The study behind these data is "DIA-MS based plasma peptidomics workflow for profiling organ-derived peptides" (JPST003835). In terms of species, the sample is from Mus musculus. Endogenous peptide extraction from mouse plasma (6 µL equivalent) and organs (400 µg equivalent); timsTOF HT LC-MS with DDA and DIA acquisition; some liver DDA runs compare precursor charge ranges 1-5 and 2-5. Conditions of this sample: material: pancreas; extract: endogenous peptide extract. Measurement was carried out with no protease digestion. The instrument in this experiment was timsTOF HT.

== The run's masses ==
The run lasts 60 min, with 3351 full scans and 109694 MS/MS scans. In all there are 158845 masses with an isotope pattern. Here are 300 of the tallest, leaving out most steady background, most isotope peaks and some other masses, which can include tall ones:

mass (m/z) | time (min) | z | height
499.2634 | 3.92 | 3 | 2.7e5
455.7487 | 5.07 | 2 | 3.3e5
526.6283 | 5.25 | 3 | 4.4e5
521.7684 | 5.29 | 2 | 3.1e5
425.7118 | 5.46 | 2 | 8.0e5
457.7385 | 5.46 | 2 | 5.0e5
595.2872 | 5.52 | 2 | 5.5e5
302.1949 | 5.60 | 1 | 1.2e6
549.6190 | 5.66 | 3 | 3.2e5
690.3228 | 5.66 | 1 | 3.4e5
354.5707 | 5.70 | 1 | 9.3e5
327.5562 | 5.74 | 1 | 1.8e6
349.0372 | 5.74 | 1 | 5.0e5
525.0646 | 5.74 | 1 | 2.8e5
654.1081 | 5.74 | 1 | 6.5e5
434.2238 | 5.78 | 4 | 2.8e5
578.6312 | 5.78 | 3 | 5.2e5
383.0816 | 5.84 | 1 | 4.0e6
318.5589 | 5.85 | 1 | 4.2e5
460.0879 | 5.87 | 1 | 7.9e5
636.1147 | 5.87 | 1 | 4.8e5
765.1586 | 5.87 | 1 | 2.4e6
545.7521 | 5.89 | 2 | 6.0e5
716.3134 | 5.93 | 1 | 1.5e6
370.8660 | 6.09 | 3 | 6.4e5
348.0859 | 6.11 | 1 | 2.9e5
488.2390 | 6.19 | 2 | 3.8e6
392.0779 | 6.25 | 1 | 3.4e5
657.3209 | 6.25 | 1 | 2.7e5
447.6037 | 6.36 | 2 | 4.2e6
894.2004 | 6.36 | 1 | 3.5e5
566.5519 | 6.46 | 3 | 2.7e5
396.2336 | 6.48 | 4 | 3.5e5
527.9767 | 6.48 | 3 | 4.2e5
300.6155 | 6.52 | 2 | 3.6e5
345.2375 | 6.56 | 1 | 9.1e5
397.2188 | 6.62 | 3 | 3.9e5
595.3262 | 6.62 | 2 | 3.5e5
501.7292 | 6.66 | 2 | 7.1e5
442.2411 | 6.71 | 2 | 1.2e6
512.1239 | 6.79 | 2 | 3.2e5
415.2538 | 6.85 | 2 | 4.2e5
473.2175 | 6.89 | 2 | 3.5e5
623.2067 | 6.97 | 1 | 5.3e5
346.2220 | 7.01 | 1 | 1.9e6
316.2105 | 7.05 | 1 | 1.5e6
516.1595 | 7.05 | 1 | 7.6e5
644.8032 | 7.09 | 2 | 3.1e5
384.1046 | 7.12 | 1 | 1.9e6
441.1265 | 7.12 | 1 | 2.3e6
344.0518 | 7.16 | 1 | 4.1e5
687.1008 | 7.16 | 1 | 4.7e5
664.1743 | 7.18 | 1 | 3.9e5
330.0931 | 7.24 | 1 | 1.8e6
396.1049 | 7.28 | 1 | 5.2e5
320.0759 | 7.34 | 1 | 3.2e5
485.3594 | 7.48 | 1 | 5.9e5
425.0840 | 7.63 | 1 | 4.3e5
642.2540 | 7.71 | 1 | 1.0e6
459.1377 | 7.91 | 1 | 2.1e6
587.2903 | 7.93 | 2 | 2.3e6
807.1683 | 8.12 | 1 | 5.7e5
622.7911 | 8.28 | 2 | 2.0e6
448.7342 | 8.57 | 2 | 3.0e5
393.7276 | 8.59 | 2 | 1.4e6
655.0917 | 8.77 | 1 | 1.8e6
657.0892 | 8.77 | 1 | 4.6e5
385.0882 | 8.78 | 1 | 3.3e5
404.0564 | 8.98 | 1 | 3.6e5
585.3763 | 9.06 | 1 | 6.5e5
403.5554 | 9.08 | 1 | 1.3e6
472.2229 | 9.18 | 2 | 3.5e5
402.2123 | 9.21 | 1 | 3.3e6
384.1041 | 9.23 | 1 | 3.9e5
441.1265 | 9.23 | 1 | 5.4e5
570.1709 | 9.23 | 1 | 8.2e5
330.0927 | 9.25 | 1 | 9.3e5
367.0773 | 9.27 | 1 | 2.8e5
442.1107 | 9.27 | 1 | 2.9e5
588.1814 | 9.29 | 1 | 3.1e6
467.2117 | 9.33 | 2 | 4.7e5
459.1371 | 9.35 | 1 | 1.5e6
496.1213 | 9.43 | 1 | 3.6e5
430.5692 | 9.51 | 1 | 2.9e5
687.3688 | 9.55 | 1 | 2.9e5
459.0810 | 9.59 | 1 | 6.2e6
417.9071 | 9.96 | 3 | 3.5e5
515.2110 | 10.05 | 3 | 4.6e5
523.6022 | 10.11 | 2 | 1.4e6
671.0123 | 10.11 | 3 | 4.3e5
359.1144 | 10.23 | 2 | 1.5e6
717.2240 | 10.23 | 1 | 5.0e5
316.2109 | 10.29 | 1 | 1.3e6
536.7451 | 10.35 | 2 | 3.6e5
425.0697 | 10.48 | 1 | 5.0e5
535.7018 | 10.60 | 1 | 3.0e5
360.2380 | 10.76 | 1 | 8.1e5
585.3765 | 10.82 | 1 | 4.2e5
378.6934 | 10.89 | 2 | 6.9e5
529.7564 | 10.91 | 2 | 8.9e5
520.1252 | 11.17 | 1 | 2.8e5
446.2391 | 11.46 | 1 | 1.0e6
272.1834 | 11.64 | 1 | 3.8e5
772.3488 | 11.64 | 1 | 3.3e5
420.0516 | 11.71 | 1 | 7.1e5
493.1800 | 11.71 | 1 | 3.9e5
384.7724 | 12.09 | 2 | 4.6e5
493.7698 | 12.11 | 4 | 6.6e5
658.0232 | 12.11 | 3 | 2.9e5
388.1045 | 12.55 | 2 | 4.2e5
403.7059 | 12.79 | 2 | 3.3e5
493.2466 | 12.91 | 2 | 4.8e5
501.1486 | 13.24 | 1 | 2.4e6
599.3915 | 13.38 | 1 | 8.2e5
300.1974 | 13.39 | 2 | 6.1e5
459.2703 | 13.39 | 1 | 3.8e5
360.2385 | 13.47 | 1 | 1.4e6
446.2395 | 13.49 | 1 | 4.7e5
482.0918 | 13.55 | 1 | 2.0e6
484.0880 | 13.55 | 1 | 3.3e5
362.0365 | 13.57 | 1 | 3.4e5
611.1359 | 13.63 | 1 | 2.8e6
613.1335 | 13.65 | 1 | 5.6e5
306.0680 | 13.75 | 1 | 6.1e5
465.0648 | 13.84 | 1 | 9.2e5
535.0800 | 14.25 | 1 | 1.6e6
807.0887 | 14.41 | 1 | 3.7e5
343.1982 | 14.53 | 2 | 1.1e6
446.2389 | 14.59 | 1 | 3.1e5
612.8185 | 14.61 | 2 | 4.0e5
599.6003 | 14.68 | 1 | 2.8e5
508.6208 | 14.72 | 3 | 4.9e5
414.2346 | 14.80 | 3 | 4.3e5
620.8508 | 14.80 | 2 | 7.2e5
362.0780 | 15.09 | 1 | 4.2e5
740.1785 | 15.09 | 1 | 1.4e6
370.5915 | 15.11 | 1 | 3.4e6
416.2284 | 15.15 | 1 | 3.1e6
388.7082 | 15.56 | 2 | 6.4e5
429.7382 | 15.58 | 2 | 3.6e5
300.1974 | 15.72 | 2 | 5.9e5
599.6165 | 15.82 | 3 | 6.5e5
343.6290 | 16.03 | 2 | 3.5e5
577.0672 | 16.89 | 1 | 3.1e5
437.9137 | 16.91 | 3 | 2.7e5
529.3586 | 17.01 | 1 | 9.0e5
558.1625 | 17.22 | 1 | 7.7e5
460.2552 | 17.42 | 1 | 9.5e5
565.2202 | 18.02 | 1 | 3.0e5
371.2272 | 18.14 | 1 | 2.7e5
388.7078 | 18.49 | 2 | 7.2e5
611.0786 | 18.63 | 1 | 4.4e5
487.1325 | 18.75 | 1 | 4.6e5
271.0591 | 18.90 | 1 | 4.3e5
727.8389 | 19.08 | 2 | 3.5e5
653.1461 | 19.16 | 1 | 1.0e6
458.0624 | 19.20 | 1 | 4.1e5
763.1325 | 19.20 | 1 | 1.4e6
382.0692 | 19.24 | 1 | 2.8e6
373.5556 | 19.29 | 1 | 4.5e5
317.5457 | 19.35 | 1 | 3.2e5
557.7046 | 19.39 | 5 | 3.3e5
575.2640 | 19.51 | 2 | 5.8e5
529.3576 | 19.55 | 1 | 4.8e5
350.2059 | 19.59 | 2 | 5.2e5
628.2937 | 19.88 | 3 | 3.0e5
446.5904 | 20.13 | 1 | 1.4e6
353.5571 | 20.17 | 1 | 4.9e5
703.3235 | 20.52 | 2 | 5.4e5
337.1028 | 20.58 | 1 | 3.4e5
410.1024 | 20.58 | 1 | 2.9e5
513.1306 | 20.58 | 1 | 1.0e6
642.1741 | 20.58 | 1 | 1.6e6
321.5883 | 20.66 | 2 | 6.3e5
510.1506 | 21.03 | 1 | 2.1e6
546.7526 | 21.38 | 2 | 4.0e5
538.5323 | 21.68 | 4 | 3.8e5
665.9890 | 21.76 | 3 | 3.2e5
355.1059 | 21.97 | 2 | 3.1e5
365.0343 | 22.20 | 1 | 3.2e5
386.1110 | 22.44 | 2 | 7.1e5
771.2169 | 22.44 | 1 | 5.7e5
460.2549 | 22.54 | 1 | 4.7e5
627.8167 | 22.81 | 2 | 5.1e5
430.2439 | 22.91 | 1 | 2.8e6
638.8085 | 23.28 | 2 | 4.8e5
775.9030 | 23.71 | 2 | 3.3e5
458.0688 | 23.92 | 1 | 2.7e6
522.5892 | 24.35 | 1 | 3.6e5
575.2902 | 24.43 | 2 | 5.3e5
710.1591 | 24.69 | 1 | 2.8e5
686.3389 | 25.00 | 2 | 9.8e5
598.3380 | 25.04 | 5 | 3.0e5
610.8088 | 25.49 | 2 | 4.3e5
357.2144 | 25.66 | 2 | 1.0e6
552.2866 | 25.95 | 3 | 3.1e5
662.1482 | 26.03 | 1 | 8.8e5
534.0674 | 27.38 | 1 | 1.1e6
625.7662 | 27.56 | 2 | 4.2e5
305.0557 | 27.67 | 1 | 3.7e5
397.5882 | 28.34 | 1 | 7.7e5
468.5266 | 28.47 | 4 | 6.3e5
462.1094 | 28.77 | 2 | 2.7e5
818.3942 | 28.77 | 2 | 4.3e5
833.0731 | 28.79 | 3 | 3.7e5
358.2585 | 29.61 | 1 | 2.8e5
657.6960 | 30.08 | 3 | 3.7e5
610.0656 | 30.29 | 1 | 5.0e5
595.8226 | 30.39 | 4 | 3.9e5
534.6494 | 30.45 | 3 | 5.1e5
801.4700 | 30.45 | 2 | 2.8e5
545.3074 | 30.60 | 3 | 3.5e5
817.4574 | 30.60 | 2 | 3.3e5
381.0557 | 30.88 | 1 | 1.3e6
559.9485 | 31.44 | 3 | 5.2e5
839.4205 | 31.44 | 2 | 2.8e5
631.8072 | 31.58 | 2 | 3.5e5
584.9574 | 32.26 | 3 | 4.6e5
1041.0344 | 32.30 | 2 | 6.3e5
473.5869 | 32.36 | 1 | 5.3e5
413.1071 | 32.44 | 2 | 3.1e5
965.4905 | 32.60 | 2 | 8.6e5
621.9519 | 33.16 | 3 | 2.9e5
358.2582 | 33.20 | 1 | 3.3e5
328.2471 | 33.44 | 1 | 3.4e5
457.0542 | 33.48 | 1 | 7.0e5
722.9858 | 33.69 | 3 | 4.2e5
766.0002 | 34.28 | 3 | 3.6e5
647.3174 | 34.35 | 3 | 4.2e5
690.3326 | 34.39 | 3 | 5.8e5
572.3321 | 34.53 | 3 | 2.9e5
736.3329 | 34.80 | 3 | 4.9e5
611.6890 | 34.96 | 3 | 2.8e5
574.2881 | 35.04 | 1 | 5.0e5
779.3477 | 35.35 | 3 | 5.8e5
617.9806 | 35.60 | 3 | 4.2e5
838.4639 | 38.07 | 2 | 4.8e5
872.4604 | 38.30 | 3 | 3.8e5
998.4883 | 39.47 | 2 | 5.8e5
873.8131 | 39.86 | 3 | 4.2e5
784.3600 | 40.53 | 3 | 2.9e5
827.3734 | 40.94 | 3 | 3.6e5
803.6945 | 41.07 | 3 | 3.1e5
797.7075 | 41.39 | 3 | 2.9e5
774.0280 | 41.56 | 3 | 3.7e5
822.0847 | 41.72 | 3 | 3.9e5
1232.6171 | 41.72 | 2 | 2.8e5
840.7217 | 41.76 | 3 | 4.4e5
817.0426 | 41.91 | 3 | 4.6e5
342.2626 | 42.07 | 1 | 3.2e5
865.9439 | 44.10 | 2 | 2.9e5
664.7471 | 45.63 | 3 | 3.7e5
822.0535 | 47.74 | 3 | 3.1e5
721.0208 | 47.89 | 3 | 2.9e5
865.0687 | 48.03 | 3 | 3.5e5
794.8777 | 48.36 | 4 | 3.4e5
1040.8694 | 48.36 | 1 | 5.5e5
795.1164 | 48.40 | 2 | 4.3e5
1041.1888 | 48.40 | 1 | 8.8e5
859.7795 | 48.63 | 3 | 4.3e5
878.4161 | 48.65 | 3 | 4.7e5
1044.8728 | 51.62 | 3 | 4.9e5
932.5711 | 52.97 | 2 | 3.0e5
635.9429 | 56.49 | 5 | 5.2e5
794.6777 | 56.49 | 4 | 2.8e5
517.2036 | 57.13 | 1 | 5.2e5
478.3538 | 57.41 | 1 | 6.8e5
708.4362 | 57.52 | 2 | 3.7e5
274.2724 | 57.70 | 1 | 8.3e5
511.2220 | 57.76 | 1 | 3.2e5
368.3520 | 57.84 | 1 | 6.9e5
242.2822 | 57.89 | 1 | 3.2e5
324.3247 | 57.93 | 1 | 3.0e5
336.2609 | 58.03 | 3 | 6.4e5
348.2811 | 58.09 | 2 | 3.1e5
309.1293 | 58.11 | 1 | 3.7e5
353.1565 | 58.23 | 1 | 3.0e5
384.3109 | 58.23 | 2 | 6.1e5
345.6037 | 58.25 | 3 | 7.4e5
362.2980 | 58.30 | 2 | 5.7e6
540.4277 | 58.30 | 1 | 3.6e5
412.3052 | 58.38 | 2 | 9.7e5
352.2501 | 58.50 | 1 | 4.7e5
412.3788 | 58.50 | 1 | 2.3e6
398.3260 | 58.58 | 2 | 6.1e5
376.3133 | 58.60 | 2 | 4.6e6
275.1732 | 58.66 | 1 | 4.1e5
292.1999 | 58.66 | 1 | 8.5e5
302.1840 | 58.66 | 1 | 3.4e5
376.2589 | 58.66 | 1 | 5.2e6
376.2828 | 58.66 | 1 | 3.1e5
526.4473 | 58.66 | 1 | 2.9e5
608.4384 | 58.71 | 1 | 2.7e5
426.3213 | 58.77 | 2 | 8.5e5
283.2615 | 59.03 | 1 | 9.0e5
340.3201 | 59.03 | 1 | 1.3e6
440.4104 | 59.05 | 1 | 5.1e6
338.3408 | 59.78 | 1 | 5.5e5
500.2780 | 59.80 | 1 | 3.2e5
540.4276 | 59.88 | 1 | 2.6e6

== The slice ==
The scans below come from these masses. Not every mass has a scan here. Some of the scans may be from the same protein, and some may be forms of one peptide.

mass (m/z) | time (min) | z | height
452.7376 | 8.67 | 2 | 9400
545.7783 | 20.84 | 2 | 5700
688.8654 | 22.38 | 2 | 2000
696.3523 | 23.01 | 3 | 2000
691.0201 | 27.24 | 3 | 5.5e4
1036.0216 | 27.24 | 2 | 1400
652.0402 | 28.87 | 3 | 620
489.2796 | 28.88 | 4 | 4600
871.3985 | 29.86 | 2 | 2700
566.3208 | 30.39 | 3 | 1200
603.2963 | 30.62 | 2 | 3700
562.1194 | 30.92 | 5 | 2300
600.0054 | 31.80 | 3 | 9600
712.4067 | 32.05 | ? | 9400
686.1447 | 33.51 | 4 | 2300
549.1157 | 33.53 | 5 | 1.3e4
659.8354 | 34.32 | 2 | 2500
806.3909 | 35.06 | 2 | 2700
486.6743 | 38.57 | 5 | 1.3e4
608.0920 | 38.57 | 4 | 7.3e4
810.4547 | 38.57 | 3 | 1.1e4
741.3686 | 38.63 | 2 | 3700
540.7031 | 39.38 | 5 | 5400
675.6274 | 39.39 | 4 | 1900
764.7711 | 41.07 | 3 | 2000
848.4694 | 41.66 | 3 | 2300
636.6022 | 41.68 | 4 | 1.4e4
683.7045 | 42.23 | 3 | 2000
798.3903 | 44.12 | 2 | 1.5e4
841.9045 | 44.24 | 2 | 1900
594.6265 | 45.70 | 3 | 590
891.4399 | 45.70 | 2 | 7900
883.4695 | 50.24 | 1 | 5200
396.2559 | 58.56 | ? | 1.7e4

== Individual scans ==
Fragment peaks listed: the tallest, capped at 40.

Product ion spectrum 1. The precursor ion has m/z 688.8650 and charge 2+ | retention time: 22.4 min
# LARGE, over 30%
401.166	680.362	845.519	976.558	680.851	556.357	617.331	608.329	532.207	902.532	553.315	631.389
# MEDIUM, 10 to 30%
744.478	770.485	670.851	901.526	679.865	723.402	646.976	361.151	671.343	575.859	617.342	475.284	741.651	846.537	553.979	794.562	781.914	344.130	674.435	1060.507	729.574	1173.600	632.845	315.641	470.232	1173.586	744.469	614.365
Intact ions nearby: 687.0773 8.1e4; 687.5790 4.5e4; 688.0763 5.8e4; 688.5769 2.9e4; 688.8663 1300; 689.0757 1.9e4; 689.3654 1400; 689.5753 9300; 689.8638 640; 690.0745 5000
Labelled peaks: 361.15 QMT internal; 401.17 b3; 475.28 y5; 532.21 b4; 608.33 y11-H2O^2; 614.37 y6-NH3; 617.33 y11^2; 631.39 y6; 679.87 p-H2O^2; 744.47 y7; 845.52 y8; 976.56 y9; 1060.51 b9; 1173.60 b10
Top candidate: (+42.01)-TEQMTLRGTLKG
ID confidence: 99%
Protein: Small ribosomal subunit protein RACK1 (Rack1, P68040)

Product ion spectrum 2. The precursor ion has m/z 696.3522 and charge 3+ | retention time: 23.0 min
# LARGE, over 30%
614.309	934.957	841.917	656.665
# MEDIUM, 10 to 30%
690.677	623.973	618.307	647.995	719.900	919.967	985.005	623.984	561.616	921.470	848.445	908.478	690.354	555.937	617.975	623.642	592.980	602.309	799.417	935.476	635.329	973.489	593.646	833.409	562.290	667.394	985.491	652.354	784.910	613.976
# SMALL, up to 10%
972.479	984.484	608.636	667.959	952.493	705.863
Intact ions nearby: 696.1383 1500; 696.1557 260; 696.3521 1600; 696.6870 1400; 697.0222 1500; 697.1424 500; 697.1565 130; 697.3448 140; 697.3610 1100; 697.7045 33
Labelled peaks: 690.35 p-H2O^3; 690.68 p-NH3^3; 719.90 y13^2; 833.41 b15-NH3^2; 841.92 b15^2; 934.96 b16^2; 972.48 y17^2; 984.48 b17^2
Top candidate: (+42.01)-TEQM(+15.99)TLRGTLKGHNGWVT
ID confidence: 90%
Protein: Small ribosomal subunit protein RACK1 (Rack1, P68040)

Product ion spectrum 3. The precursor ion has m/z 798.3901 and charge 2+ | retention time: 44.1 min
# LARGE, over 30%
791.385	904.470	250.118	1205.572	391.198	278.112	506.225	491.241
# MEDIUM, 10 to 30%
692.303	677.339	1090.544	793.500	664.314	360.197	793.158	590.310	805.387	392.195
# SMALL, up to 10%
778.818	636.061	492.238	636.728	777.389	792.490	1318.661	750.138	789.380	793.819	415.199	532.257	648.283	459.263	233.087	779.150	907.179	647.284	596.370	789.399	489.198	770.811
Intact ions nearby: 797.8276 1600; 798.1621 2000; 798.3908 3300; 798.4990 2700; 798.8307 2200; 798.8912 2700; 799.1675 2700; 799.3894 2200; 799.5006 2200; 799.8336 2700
Labelled peaks: 250.12 a2; 278.11 b2; 360.20 y3; 391.20 b3; 415.20 IDW internal; 489.20 b4-NH3; 491.24 y4; 506.23 b4; 590.31 y5; 664.31 a5; 677.34 y6; 692.30 b5; 777.39 a6; 789.38 p-H2O^2; 791.39 y7; 805.39 b6; 904.47 y8; 1090.54 y9; 1205.57 y10; 1318.66 y11
Top candidate: NYIDWINSVMARN
ID confidence: 99%
Protein: Chymotrypsin-like elastase family member 2A (Cela2a, P05208)

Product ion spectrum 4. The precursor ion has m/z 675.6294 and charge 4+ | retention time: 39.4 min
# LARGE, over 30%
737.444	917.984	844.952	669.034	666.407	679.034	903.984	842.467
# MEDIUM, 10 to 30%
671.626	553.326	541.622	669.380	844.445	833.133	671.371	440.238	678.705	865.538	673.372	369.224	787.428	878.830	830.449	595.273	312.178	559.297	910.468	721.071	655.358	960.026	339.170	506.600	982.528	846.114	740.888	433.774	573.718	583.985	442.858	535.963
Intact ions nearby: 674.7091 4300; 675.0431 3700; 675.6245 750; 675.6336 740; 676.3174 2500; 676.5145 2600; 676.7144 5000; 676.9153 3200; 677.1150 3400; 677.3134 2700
Labelled peaks: 312.18 y2; 369.22 y6^2; 440.24 y3; 553.33 y4; 666.41 y5; 671.37 p-NH3^4; 671.63 p-NH3^4 iso1; 678.71 b18^3; 679.03 b18^3 iso1; 737.44 y6; 787.43 b14^2; 842.47 b22^3; 844.45 b15^2; 844.95 b15^2 iso1; 865.54 y7; 917.98 b16^2
Top candidate: NAFGRLSTSIRELQNFKALLQHR
ID confidence: 90%
Protein: ERO1-like protein beta (Ero1b, Q8R2E9)

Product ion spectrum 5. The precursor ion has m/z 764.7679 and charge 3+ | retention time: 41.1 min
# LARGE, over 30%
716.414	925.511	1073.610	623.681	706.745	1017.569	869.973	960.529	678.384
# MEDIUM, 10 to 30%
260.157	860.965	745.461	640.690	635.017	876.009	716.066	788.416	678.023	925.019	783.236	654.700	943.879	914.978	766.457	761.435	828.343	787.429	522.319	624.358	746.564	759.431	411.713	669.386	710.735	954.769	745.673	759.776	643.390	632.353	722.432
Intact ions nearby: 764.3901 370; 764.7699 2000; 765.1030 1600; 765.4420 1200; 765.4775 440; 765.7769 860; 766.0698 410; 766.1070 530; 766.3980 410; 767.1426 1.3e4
Labelled peaks: 260.16 y2; 632.35 b6; 787.43 b14^2; 860.97 b15^2; 925.02 b16^2; 960.53 b17^2; 1073.61 b19^2
Top candidate: AFGRLSTSIRELQNFKALLQ
ID confidence: 90%
Protein: ERO1-like protein beta (Ero1b, Q8R2E9)

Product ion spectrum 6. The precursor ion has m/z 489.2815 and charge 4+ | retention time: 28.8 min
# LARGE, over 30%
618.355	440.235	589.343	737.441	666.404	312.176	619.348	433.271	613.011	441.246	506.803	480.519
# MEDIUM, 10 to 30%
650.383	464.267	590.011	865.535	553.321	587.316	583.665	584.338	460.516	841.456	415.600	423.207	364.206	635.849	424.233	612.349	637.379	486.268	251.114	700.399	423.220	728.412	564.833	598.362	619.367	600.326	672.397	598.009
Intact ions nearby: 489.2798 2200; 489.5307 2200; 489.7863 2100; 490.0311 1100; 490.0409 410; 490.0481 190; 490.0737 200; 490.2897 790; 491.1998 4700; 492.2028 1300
Compared with scan 4, this peptide measures about 745.39 Da lighter. Recurring here: scan 4's y2, y3, y4, y5, y6 and y7.
Labelled peaks: 312.18 y2; 423.21 y3-NH3; 433.27 y7^2; 440.24 y3; 441.25 b4-NH3; 486.27 SIRE internal; 506.80 y8^2; 553.32 y4; 587.32 b5; 589.34 y14^3; 600.33 b10-H2O^2; 618.36 y15^3; 619.35 y10-NH3^2; 635.85 b11-H2O^2; 666.40 y5; 700.40 b6; 737.44 y6; 865.54 y7
Top candidate: TSIRELQNFKALLQHR
ID confidence: 99%
Protein: ERO1-like protein beta (Ero1b, Q8R2E9)

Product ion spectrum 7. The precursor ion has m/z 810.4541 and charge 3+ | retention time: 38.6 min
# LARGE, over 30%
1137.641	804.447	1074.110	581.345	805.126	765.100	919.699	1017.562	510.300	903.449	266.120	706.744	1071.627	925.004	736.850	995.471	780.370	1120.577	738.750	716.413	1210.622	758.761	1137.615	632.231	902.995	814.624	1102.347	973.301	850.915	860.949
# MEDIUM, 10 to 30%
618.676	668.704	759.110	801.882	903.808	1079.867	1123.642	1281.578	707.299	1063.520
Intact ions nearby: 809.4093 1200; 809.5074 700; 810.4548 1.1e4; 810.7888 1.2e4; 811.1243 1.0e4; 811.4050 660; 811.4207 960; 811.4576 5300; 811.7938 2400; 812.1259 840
Labelled peaks: 510.30 y4; 581.35 y5; 804.45 p-H2O^3; 860.95 b15^2; 925.00 b16^2; 1071.63 b10-H2O; 1137.64 b20^2
Top candidate: AFGRLSTSIRELQNFKALLQH
ID confidence: 60%
Protein: ERO1-like protein beta (Ero1b, Q8R2E9), if the peptide is right

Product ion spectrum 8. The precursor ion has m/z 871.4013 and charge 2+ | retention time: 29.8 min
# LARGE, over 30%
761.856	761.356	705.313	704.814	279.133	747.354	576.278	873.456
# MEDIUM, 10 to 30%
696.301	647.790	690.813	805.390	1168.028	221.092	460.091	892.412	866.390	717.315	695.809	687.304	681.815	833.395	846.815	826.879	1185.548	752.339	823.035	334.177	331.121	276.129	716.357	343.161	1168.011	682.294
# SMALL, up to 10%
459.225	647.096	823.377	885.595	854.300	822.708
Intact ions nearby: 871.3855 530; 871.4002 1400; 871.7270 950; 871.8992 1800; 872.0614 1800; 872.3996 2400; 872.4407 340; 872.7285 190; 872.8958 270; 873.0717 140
Labelled peaks: 221.09 y2; 276.13 b3; 334.18 y3; 343.16 DNI internal; 576.28 b6; 647.79 b13^2; 695.81 b14-H2O^2; 696.30 b14-NH3^2; 704.81 b14^2; 705.31 b14^2 iso1; 717.32 b8-NH3; 752.34 b15-H2O^2; 761.36 b15^2; 761.86 b15^2 iso1; 805.39 b9; 826.88 b16^2; 892.41 b10
Top candidate: FAGDGKTGASWTDNIMA
ID confidence: 99%
Protein: Arpin (Arpin, Q9D0A3)

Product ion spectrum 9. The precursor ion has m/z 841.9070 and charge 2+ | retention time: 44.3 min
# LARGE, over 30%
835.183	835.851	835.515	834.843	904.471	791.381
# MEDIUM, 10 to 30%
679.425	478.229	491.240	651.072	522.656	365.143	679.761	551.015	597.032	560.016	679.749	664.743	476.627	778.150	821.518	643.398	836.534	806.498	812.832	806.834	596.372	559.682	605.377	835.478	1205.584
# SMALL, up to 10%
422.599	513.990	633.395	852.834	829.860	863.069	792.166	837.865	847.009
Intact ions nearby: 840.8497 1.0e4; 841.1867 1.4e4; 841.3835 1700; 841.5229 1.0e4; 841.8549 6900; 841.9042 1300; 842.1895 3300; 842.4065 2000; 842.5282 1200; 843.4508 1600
Compared with scan 3, the neutral mass is about 87.03 Da heavier. Shared peaks include scan 3's y4, y7, y8 and y10. Moved by the same mass: scan 3's b2 to 365.14 (b3 here), b3 to 478.23 (b4 here).
Labelled peaks: 365.14 b3; 478.23 b4; 491.24 y4; 791.38 y7; 904.47 y8; 1205.58 y10
Top candidate: SNYIDWINSVMARN
ID confidence: 90%
Protein: Chymotrypsin-like elastase family member 2A (Cela2a, P05208)

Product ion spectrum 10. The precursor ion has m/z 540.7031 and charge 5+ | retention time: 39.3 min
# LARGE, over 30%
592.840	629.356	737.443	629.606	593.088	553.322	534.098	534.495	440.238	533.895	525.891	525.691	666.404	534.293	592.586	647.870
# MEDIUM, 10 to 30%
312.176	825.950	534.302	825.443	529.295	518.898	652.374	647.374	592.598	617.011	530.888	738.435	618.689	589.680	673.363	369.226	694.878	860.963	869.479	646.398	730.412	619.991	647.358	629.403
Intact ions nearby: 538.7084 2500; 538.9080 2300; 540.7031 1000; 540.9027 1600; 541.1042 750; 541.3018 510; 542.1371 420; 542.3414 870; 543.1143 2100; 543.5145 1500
Same neutral mass as scan 4, in a different charge state and at about the same time. The peaks in common include that scan's y2, y3, y4, y5, y6 and y6^2.
Labelled peaks: 312.18 y2; 369.23 y6^2; 440.24 y3; 553.32 y4; 666.40 y5; 737.44 y6
Top candidate: NAFGRLSTSIRELQNFKALLQHR
ID confidence: 60%
Protein: ERO1-like protein beta (Ero1b, Q8R2E9), if the peptide is right

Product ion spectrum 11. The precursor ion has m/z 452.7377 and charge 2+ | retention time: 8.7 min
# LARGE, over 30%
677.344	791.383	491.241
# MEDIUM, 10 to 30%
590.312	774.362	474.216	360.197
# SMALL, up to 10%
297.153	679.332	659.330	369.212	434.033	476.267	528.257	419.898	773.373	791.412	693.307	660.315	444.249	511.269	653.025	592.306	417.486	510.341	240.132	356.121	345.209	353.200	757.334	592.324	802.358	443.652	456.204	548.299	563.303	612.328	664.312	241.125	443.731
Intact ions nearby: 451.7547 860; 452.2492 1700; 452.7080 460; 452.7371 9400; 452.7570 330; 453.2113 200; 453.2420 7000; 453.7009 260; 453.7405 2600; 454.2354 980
Against scan 3, this peptide measures about 691.30 Da lighter. Shared peaks include that scan's y3, y4, y5, y6 and y7.
Labelled peaks: 297.15 b3-H2O; 360.20 y3; 443.73 p-H2O^2; 474.22 y4-NH3; 491.24 y4; 528.26 b5-NH3; 590.31 y5; 659.33 y6-H2O; 660.32 y6-NH3; 677.34 y6; 773.37 y7-H2O; 774.36 y7-NH3; 791.38 y7
Top candidate: INSVMARN
ID confidence: 99%
Protein: Chymotrypsin-like elastase family member 2A (Cela2a, P05208)

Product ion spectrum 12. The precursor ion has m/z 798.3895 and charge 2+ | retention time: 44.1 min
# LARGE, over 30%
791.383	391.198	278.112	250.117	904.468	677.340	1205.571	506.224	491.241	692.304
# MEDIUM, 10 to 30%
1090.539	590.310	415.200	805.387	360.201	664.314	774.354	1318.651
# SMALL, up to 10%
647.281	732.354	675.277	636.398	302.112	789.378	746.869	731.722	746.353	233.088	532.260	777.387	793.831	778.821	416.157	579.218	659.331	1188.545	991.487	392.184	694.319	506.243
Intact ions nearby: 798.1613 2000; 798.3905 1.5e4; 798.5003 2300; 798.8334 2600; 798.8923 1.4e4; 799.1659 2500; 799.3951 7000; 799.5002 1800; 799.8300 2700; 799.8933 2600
Same precursor as scan 3 and at about the same time. Recurring here: scan 3's y4, y5, y6, y7, y8, y9, y10 and y11.
Labelled peaks: 250.12 a2; 278.11 b2; 302.11 DW internal; 360.20 y3; 391.20 b3; 392.18 YID internal; 415.20 IDW internal; 491.24 y4; 506.22 b4; 590.31 y5; 659.33 y6-H2O; 664.31 a5; 675.28 b5-NH3; 677.34 y6; 692.30 b5; 732.35 b12^2; 774.35 y7-NH3; 789.38 p-H2O^2; 791.38 y7; 805.39 b6; 904.47 y8; 1090.54 y9; 1188.55 y10-NH3; 1205.57 y10; 1318.65 y11
Top candidate: NYIDWINSVMARN
ID confidence: 99%
Protein: Chymotrypsin-like elastase family member 2A (Cela2a, P05208)

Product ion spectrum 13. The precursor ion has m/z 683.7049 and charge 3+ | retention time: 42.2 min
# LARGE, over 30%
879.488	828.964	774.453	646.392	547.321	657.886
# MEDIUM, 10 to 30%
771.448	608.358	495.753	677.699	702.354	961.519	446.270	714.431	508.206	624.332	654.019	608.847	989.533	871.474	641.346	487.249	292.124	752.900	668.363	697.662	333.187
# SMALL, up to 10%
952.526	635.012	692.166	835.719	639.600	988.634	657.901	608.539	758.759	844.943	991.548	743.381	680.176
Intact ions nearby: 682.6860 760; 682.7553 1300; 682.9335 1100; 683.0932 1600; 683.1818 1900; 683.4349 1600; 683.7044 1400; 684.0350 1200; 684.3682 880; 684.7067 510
Labelled peaks: 292.12 b3; 333.19 y3; 446.27 y4; 487.25 b9-NH3^2; 495.75 b9^2; 508.21 b5; 547.32 y5; 608.36 y10^2; 646.39 y6; 657.89 y11^2; 677.70 p-H2O^3; 702.35 b12^2; 714.43 y12^2; 743.38 b13-NH3^2; 771.45 y13^2; 774.45 y7; 828.96 y14^2; 879.49 y15^2; 989.53 y17^2
Top candidate: AGYTDNLVRVWQVTIGTR
ID confidence: 99%
Protein: Small ribosomal subunit protein RACK1 (Rack1, P68040)

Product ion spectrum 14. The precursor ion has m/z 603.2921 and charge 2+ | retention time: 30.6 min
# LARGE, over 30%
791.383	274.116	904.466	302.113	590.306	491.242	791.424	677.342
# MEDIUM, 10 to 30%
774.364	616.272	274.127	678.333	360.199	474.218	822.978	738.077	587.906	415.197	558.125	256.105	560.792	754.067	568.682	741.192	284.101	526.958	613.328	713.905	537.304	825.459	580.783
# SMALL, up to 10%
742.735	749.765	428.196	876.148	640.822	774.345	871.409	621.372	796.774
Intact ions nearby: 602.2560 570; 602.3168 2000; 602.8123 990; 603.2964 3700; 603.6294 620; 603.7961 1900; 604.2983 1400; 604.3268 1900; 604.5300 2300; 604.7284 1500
Against scan 11, this peptide measures about 301.11 Da heavier. Shared peaks include that scan's y3, y4, y5, y6 and y7.
Labelled peaks: 274.12 a2; 284.10 b2-H2O; 302.11 b2; 360.20 y3; 415.20 b3; 491.24 y4; 590.31 y5; 616.27 b5; 677.34 y6; 791.38 y7; 904.47 y8
Top candidate: DWINSVMARN
ID confidence: 99%
Protein: Chymotrypsin-like elastase family member 2A (Cela2a, P05208)

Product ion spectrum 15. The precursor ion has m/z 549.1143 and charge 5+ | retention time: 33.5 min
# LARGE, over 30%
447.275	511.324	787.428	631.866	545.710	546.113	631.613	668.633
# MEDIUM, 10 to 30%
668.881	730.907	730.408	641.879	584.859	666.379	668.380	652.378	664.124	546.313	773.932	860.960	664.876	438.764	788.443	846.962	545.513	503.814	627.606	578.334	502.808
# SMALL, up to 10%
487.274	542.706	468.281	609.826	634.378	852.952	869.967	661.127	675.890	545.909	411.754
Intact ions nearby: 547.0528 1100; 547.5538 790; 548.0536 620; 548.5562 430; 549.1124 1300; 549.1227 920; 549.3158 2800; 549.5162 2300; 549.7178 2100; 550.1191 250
Labelled peaks: 411.75 y6^2; 438.76 y7-NH3^2; 447.28 y7^2; 468.28 y3; 487.27 b13^3; 502.81 y8-NH3^2; 511.32 y8^2; 545.51 p-H2O^5; 545.71 p-NH3^5; 545.91 p-NH3^5 iso1; 584.86 y9^2; 641.88 y10^2; 666.38 b12^2; 730.41 b13^2; 730.91 b13^2 iso1; 787.43 b14^2; 860.96 b15^2
Top candidate: AFGRLSTSIRELQNFKALLQHRR
ID confidence: 90%
Protein: ERO1-like protein beta (Ero1b, Q8R2E9)

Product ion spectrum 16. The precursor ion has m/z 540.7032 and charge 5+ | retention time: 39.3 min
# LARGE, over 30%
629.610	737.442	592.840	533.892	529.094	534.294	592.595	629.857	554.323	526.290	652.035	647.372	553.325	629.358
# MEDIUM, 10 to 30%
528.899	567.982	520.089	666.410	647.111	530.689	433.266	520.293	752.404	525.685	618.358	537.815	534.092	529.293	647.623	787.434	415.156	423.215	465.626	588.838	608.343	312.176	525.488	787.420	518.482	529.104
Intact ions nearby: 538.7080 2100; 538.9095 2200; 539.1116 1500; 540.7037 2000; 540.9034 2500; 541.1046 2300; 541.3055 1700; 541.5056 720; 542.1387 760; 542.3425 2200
The same neutral mass as scan 4, at another charge and at about the same time. Shared peaks include scan 4's b14^2, y2, y4, y5 and y6.
Labelled peaks: 312.18 y2; 423.22 y3-NH3; 433.27 y7^2; 553.33 y4; 618.36 y15^3; 652.04 y16^3; 666.41 y5; 737.44 y6; 787.42 b14^2
Top candidate: NAFGRLSTSIRELQNFKALLQHR
ID confidence: 90%
Protein: ERO1-like protein beta (Ero1b, Q8R2E9)

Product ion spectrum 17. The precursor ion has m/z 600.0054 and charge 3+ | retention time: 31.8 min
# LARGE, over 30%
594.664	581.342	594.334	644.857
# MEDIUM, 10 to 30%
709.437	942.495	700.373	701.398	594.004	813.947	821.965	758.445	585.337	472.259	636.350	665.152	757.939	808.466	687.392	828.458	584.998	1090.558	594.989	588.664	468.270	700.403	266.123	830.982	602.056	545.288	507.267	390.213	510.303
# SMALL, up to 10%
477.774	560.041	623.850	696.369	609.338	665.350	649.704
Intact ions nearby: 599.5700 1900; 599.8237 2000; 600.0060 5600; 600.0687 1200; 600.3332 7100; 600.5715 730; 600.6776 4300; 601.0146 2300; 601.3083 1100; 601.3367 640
Compared with scan 6, the neutral mass is about 156.10 Da lighter. The peaks in common include that scan's b6. Moved by the same mass: scan 6's y5 to 510.30 (y4 here), y6 to 581.34 (y5 here), y7 to 709.44 (y6 here).
Labelled peaks: 266.12 y2-H2O; 390.21 NFK internal; 510.30 y4; 545.29 b9^2; 581.34 y5; 594.00 p-H2O^3; 594.33 p-NH3^3; 594.66 p-NH3^3 iso1; 609.34 b10^2; 636.35 b11-NH3^2; 644.86 b11^2; 700.40 b6; 701.40 b12^2; 709.44 y6; 757.94 b13^2; 758.45 b13^2 iso1; 821.97 b14^2; 828.46 b7; 942.50 b8
Top candidate: TSIRELQNFKALLQH
ID confidence: 99%
Protein: ERO1-like protein beta (Ero1b, Q8R2E9)

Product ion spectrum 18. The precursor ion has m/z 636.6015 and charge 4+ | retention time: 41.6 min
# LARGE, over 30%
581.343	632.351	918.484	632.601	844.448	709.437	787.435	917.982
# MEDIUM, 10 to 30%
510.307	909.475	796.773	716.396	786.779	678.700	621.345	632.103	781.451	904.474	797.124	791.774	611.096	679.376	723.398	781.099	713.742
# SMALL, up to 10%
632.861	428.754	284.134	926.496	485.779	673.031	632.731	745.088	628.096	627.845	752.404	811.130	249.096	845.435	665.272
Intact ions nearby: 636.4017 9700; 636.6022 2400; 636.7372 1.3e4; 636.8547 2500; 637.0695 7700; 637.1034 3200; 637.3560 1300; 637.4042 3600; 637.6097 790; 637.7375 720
Compared with scan 16, the neutral mass is about 156.10 Da lighter. Shared peaks include scan 16's b14^2. Moved by the same mass: that scan's y5 to 510.31 (y4 here), y6 to 581.34 (y5 here).
Labelled peaks: 284.13 y2; 428.75 y7^2; 485.78 y8^2; 510.31 y4; 581.34 y5; 632.10 p-H2O^4; 632.35 p-NH3^4; 632.60 p-NH3^4 iso1; 678.70 b18^3; 709.44 y6; 716.40 b19^3; 723.40 b13^2; 786.78 y20^3; 787.44 b14^2; 796.77 b21^3; 844.45 b15^2; 909.48 b16-NH3^2; 917.98 b16^2; 918.48 b16^2 iso1
Top candidate: NAFGRLSTSIRELQNFKALLQH
ID confidence: 90%
Protein: ERO1-like protein beta (Ero1b, Q8R2E9)

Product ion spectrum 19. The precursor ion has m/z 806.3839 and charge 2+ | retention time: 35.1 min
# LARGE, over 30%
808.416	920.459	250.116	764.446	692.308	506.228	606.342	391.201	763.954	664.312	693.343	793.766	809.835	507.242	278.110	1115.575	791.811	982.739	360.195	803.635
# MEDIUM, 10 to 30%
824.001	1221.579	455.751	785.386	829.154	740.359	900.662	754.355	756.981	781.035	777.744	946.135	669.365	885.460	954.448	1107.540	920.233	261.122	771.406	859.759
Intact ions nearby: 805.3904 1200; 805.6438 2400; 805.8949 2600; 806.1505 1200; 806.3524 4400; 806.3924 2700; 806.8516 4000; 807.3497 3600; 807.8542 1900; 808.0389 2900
Against scan 3, this peptide measures about 15.99 Da heavier. Shared peaks include scan 3's b2, b3, b4, b5 and y3. Shifted by that mass: that scan's y6 to 693.34, y8 to 920.46, y10 to 1221.58.
Labelled peaks: 250.12 a2; 278.11 b2; 360.20 y3; 391.20 b3; 506.23 b4; 507.24 y4; 664.31 a5; 692.31 b5; 693.34 y6; 740.36 b12^2; 920.46 y8; 1221.58 y10
Top candidate: NYIDWINSVM(+15.99)ARN
ID confidence: 99%
Protein: Chymotrypsin-like elastase family member 2A (Cela2a, P05208)

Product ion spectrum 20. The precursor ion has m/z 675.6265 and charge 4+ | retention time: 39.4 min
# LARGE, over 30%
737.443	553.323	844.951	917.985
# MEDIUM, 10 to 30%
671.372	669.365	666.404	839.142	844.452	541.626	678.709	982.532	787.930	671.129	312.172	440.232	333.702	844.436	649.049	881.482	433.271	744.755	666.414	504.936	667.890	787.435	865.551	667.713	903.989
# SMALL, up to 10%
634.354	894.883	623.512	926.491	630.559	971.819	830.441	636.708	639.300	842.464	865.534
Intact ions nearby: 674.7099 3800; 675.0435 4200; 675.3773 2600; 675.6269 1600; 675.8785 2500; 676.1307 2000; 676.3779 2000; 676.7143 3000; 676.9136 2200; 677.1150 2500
Same neutral mass as scan 16, in a different charge state and at about the same time. Recurring here: scan 16's b14^2, y2, y4, y5, y6 and y7^2.
Labelled peaks: 312.17 y2; 333.70 y5^2; 433.27 y7^2; 440.23 y3; 553.32 y4; 666.40 y5; 671.13 p-H2O^4; 671.37 p-NH3^4; 678.71 b18^3; 737.44 y6; 787.44 b14^2; 787.93 b14^2 iso1; 842.46 b22^3; 844.45 b15^2; 865.53 y7; 917.99 b16^2
Top candidate: NAFGRLSTSIRELQNFKALLQHR
ID confidence: 90%
Protein: ERO1-like protein beta (Ero1b, Q8R2E9)

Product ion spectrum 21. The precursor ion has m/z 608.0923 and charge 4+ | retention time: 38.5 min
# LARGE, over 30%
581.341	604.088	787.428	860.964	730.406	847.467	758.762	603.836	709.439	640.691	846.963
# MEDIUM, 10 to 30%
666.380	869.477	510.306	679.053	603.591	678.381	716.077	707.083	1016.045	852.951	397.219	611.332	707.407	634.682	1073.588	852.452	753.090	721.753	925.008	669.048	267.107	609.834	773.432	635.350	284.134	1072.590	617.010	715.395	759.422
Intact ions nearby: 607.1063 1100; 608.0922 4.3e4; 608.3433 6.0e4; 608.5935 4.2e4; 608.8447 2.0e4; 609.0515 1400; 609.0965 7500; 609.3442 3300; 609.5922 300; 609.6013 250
Relative to scan 18, the neutral mass is about 114.04 Da lighter. Recurring here: that scan's y2, y4, y5 and y6. Shifted by that mass, divided by the ion's charge: that scan's b13^2 to 666.38 (b12^2 here), b14^2 to 730.41 (b13^2 here), b15^2 to 787.43 (b14^2 here), b16^2 to 860.96 (b15^2 here), b18^3 to 640.69 (b17^3 here).
Labelled peaks: 267.11 y2-NH3; 284.13 y2; 397.22 y3; 510.31 y4; 581.34 y5; 603.59 p-H2O^4; 603.84 p-NH3^4; 604.09 p-NH3^4 iso1; 609.83 b11^2; 617.01 b16^3; 640.69 b17^3; 666.38 b12^2; 678.38 b18^3; 709.44 y6; 715.40 b7-H2O; 716.08 b19^3; 730.41 b13^2; 758.76 b20^3; 787.43 b14^2; 852.45 b15-NH3^2; 852.95 b15-NH3^2 iso1; 860.96 b15^2; 925.01 b16^2; 1072.59 b10-NH3
Top candidate: AFGRLSTSIRELQNFKALLQH
ID confidence: 99%
Protein: ERO1-like protein beta (Ero1b, Q8R2E9)

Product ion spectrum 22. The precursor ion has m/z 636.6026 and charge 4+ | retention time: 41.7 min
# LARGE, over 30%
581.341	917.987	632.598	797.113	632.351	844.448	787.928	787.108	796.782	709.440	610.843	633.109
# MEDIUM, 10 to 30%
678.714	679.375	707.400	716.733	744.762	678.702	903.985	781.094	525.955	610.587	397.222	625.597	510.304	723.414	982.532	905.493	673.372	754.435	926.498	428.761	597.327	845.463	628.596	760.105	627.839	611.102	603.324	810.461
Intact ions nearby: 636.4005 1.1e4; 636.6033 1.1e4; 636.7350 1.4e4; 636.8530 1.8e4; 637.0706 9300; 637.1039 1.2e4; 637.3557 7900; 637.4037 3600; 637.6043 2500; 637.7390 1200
Same precursor as scan 18 and at about the same time. Shared peaks include that scan's b15^2, b16^2, b18^3, b21^3, y4, y5, y6 and y7^2.
Labelled peaks: 397.22 y3; 428.76 y7^2; 510.30 y4; 581.34 y5; 632.35 p-NH3^4; 632.60 p-NH3^4 iso1; 678.70 b18^3; 709.44 y6; 723.41 b13^2; 796.78 b21^3; 797.11 b21^3 iso1; 810.46 y21^3; 844.45 b15^2; 917.99 b16^2
Top candidate: NAFGRLSTSIRELQNFKALLQH
ID confidence: 90%
Protein: ERO1-like protein beta (Ero1b, Q8R2E9)

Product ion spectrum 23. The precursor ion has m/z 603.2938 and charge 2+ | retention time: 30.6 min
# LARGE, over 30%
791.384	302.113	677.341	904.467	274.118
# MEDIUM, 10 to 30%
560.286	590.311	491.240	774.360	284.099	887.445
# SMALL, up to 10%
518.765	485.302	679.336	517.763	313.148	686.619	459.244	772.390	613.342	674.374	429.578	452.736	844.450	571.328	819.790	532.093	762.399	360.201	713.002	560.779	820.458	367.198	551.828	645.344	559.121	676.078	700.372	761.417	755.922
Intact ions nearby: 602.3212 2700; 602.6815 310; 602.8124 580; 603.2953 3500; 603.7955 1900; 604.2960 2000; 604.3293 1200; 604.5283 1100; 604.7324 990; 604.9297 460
The same precursor as scan 14 and at about the same time. Shared peaks include scan 14's b2, y3, y4, y5, y6, y7 and y8.
Labelled peaks: 274.12 a2; 284.10 b2-H2O; 302.11 b2; 360.20 y3; 452.74 y8^2; 491.24 y4; 590.31 y5; 677.34 y6; 774.36 y7-NH3; 791.38 y7; 887.45 y8-NH3; 904.47 y8
Top candidate: DWINSVMARN
ID confidence: 99%
Protein: Chymotrypsin-like elastase family member 2A (Cela2a, P05208)

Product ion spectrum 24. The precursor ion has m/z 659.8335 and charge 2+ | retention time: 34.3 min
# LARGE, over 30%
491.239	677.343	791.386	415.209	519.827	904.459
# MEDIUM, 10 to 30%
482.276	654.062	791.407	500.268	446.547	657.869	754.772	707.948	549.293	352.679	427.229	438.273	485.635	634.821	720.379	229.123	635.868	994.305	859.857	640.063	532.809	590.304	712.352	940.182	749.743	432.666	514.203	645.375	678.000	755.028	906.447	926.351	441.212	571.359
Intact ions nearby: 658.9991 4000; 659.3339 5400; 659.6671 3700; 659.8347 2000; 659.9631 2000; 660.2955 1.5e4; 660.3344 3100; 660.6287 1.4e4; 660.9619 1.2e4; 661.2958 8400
Relative to scan 23, this peptide measures about 113.08 Da heavier. Shared peaks include scan 23's y4, y5, y6, y7 and y8.
Labelled peaks: 229.12 b2; 491.24 y4; 590.30 y5; 677.34 y6; 791.39 y7; 904.46 y8
Top candidate: IDWINSVMARN
ID confidence: 99%
Protein: Chymotrypsin-like elastase family member 2A (Cela2a, P05208)

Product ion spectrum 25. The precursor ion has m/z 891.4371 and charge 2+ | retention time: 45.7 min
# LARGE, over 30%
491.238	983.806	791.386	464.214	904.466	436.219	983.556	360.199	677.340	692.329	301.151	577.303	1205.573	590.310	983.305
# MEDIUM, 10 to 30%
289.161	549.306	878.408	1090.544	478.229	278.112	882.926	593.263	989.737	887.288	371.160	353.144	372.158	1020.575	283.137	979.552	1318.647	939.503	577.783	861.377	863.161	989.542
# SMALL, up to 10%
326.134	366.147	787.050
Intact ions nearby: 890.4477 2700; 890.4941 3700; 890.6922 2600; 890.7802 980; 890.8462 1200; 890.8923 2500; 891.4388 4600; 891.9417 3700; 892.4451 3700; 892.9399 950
Against scan 9, this peptide measures about 99.06 Da heavier. The peaks in common include scan 9's y4, y7, y8 and y10. Shifted by that mass: scan 9's b3 to 464.21 (b4 here), b4 to 577.30 (b5 here).
Labelled peaks: 278.11 NY internal; 283.14 b3-H2O; 289.16 y2; 301.15 b3; 360.20 y3; 436.22 a4; 464.21 b4; 478.23 SNYI internal; 491.24 y4; 549.31 a5; 577.30 b5; 590.31 y5; 677.34 y6; 692.33 b6; 791.39 y7; 861.38 b7-NH3; 878.41 b7; 882.93 p-NH3^2; 904.47 y8; 1090.54 y9; 1205.57 y10; 1318.65 y11
Top candidate: VSNYIDWINSVMARN
ID confidence: 99%
Protein: Chymotrypsin-like elastase family member 2A (Cela2a, P05208)

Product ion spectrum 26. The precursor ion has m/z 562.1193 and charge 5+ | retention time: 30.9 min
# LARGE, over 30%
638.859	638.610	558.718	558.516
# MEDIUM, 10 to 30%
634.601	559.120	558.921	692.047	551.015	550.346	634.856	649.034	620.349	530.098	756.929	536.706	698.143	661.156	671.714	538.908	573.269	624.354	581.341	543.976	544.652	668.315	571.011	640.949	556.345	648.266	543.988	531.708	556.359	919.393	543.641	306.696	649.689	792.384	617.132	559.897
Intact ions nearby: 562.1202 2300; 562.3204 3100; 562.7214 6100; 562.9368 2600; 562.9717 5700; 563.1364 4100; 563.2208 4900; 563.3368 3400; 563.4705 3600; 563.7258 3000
Labelled peaks: none
Top candidate: no reliable match

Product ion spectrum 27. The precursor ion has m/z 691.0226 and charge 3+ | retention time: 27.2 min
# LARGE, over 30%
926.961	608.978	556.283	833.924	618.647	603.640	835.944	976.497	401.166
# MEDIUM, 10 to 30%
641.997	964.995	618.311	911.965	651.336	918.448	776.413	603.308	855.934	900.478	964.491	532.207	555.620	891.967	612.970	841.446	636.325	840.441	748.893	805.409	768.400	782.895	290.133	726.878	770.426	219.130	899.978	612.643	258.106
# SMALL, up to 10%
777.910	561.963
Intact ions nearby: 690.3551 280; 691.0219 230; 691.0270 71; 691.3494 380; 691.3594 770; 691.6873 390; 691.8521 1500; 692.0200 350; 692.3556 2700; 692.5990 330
Compared with scan 2, the neutral mass is about 15.99 Da lighter. Moved by the same mass, divided by the ion's charge: scan 2's b15^2 to 833.92, b16^2 to 926.96, b17^2 to 976.50, y17^2 to 964.49.
Labelled peaks: 219.13 y2; 401.17 b3; 532.21 b4; 651.34 b11^2; 770.43 y14^2; 805.41 b14^2; 833.92 b15^2; 835.94 y15^2; 899.98 y16^2; 900.48 y16^2 iso1; 918.45 b16-NH3^2; 926.96 b16^2; 964.49 y17^2; 965.00 y17^2 iso1; 976.50 b17^2
Top candidate: (+42.01)-TEQMTLRGTLKGHNGWVT
ID confidence: 99%
Protein: Small ribosomal subunit protein RACK1 (Rack1, P68040)

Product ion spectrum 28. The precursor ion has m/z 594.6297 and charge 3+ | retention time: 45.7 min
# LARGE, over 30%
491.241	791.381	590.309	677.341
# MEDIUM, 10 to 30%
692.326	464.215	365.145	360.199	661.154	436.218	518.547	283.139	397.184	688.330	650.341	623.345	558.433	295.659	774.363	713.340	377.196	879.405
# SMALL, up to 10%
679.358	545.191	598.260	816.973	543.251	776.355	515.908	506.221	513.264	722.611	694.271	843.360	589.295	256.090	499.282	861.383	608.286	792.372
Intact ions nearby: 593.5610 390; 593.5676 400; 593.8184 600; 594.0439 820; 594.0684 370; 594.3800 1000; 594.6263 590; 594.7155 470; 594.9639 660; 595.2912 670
The same neutral mass as scan 25, at another charge and at about the same time. Shared peaks include scan 25's b4, b6, y3, y4, y5, y6 and y7.
Labelled peaks: 283.14 b3-H2O; 295.66 y5^2; 360.20 y3; 365.15 SNY internal; 436.22 a4; 464.22 b4; 491.24 y4; 590.31 y5; 677.34 y6; 692.33 b6; 774.36 y7-NH3; 791.38 y7; 861.38 b7-NH3
Top candidate: VSNYIDWINSVMARN
ID confidence: 99%
Protein: Chymotrypsin-like elastase family member 2A (Cela2a, P05208)

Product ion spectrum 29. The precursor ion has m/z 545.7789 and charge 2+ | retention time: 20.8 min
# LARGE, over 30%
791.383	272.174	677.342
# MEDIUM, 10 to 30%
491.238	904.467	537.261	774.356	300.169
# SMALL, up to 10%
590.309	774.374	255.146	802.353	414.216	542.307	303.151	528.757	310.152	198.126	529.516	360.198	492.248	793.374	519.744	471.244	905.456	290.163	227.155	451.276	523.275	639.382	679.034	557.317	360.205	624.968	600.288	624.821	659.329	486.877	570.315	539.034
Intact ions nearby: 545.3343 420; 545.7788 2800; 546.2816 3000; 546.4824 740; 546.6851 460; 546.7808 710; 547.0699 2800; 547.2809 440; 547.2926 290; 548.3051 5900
Compared with scan 14, the neutral mass is about 115.03 Da lighter. Shared peaks include scan 14's y3, y4, y5, y6, y7 and y8. Shifted by that mass: scan 14's b3 to 300.17 (b2 here).
Labelled peaks: 272.17 a2; 300.17 b2; 360.20 y3; 414.22 b3; 471.24 b8-NH3^2; 491.24 y4; 537.26 p-NH3^2; 590.31 y5; 659.33 y6-H2O; 677.34 y6; 774.36 y7-NH3; 791.38 y7; 904.47 y8
Top candidate: WINSVMARN
ID confidence: 99%
Protein: Chymotrypsin-like elastase family member 2A (Cela2a, P05208)

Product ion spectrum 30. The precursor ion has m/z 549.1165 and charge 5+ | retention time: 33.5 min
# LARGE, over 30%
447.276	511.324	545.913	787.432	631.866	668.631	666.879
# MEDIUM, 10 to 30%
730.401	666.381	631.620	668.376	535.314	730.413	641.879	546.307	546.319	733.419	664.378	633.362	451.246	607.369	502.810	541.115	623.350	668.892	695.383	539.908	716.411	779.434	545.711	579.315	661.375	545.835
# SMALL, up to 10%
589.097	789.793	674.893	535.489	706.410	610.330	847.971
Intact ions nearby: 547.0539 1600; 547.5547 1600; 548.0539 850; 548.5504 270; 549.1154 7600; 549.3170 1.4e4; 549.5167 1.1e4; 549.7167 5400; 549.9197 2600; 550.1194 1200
The same precursor as scan 15 and at about the same time. Shared peaks include scan 15's b12^2, b13^2, b14^2, y7^2, y8^2 and y10^2.
Labelled peaks: 447.28 y7^2; 451.25 y3-NH3; 502.81 y8-NH3^2; 511.32 y8^2; 535.31 LQHR internal; 545.71 p-NH3^5; 579.32 y4-NH3; 633.36 y10-NH3^2; 641.88 y10^2; 666.38 b12^2; 666.88 b12^2 iso1; 730.40 b13^2; 787.43 b14^2
Top candidate: AFGRLSTSIRELQNFKALLQHRR
ID confidence: 60%
Protein: ERO1-like protein beta (Ero1b, Q8R2E9), if the peptide is right

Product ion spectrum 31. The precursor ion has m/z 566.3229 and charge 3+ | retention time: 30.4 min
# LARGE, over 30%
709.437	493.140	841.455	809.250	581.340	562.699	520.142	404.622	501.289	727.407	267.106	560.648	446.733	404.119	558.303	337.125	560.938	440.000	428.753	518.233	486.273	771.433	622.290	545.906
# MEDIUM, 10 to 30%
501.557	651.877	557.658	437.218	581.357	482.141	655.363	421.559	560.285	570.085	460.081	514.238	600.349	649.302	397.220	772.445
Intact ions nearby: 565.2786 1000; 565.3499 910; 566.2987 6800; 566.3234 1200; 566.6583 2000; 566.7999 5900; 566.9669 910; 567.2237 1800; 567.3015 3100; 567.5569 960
Compared with scan 17, this peptide measures about 101.05 Da lighter. Shared peaks include scan 17's y5 and y6. Shifted by that mass, divided by the ion's charge: that scan's b7 to 727.41 (b6 here), b8 to 841.46 (b7 here), b14^2 to 771.43 (b13^2 here).
Labelled peaks: 267.11 y2-NH3; 397.22 y3; 428.75 y7^2; 486.27 b4; 560.65 p-NH3^3; 581.34 y5; 709.44 y6; 727.41 b6; 771.43 b13^2; 841.46 b7
Top candidate: SIRELQNFKALLQH
ID confidence: 99%
Protein: ERO1-like protein beta (Ero1b, Q8R2E9)

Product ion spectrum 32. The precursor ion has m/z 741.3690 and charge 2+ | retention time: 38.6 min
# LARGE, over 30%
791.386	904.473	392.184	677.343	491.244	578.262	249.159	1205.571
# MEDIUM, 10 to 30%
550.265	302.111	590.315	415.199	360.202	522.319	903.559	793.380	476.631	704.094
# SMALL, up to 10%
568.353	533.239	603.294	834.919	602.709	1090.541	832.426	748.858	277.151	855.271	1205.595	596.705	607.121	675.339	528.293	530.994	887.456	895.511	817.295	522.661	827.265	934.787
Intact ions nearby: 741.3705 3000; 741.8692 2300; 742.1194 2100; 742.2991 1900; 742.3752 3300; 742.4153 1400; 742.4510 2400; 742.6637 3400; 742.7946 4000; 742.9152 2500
Against scan 12, the neutral mass is about 114.04 Da lighter. Shared peaks include that scan's y3, y4, y5, y6, y7, y8, y9 and y10. Moved by the same mass, divided by the ion's charge: that scan's b3 to 277.15 (b2 here), b4 to 392.18 (b3 here), b5 to 578.26 (b4 here), b12^2 to 675.34 (b11^2 here).
Labelled peaks: 249.16 a2; 277.15 b2; 360.20 y3; 392.18 b3; 415.20 IDW internal; 491.24 y4; 550.27 a4; 578.26 b4; 590.32 y5; 603.29 y10^2; 675.34 b11^2; 677.34 y6; 791.39 y7; 887.46 y8-NH3; 904.47 y8; 1090.54 y9; 1205.57 y10
Top candidate: YIDWINSVMARN
ID confidence: 99%
Protein: Chymotrypsin-like elastase family member 2A (Cela2a, P05208)

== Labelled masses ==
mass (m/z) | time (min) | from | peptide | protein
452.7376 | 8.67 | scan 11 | INSVMARN | Cela2a
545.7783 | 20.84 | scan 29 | WINSVMARN | Cela2a
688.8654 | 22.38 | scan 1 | (+42.01)-TEQMTLRGTLKG | Rack1
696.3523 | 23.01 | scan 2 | (+42.01)-TEQM(+15.99)TLRGTLKGHNGWVT | Rack1
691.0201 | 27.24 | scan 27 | (+42.01)-TEQMTLRGTLKGHNGWVT | Rack1
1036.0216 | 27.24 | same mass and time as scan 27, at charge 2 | (+42.01)-TEQMTLRGTLKGHNGWVT | Rack1
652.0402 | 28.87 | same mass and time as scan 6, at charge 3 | TSIRELQNFKALLQHR | Ero1b
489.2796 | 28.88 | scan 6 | TSIRELQNFKALLQHR | Ero1b
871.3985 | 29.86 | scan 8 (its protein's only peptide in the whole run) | FAGDGKTGASWTDNIMA | Arpin (rests on one peptide)
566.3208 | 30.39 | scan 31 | SIRELQNFKALLQH | Ero1b
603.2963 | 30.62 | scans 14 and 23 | DWINSVMARN | Cela2a
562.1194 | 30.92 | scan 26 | no label | -
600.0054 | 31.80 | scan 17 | TSIRELQNFKALLQH | Ero1b
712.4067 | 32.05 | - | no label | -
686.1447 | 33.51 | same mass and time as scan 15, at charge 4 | AFGRLSTSIRELQNFKALLQHRR | Ero1b
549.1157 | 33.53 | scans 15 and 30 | AFGRLSTSIRELQNFKALLQHRR | Ero1b
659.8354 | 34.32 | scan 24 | IDWINSVMARN | Cela2a
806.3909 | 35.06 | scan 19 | NYIDWINSVM(+15.99)ARN | Cela2a
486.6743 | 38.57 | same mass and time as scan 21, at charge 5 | AFGRLSTSIRELQNFKALLQH | Ero1b
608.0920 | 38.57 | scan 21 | AFGRLSTSIRELQNFKALLQH | Ero1b
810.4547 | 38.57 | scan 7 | AFGRLSTSIRELQNFKALLQH (uncertain) | Ero1b, if the peptide is right
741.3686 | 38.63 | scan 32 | YIDWINSVMARN | Cela2a
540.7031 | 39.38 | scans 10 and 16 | NAFGRLSTSIRELQNFKALLQHR | Ero1b
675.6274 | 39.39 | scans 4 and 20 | NAFGRLSTSIRELQNFKALLQHR | Ero1b
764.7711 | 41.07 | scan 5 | AFGRLSTSIRELQNFKALLQ | Ero1b
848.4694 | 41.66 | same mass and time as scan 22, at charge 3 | NAFGRLSTSIRELQNFKALLQH | Ero1b
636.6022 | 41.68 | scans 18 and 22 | NAFGRLSTSIRELQNFKALLQH | Ero1b
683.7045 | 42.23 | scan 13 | AGYTDNLVRVWQVTIGTR | Rack1
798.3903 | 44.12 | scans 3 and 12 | NYIDWINSVMARN | Cela2a
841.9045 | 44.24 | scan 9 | SNYIDWINSVMARN | Cela2a
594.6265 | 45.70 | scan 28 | VSNYIDWINSVMARN | Cela2a
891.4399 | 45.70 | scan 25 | VSNYIDWINSVMARN | Cela2a
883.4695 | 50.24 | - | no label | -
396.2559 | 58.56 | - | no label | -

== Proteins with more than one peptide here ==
- Scans 1, 2, 13 and 27: 3 peptides of Small ribosomal subunit protein RACK1 (Rack1, P68040). These scans cover residues 2-19 and 300-317 of its 317 residues.
- Scans 3, 9, 11, 12, 14, 19, 23, 24, 25, 28, 29 and 32: 8 peptides of Chymotrypsin-like elastase family member 2A (Cela2a, P05208). These scans cover residues 257-271 of its 271 residues.
- Scans 4, 5, 6, 15, 16, 17, 18, 20, 21, 22 and 31: 8 peptides of ERO1-like protein beta (Ero1b, Q8R2E9). These scans cover residues 444-467 of its 467 residues. Scans 7, 10 and 30 may belong here too.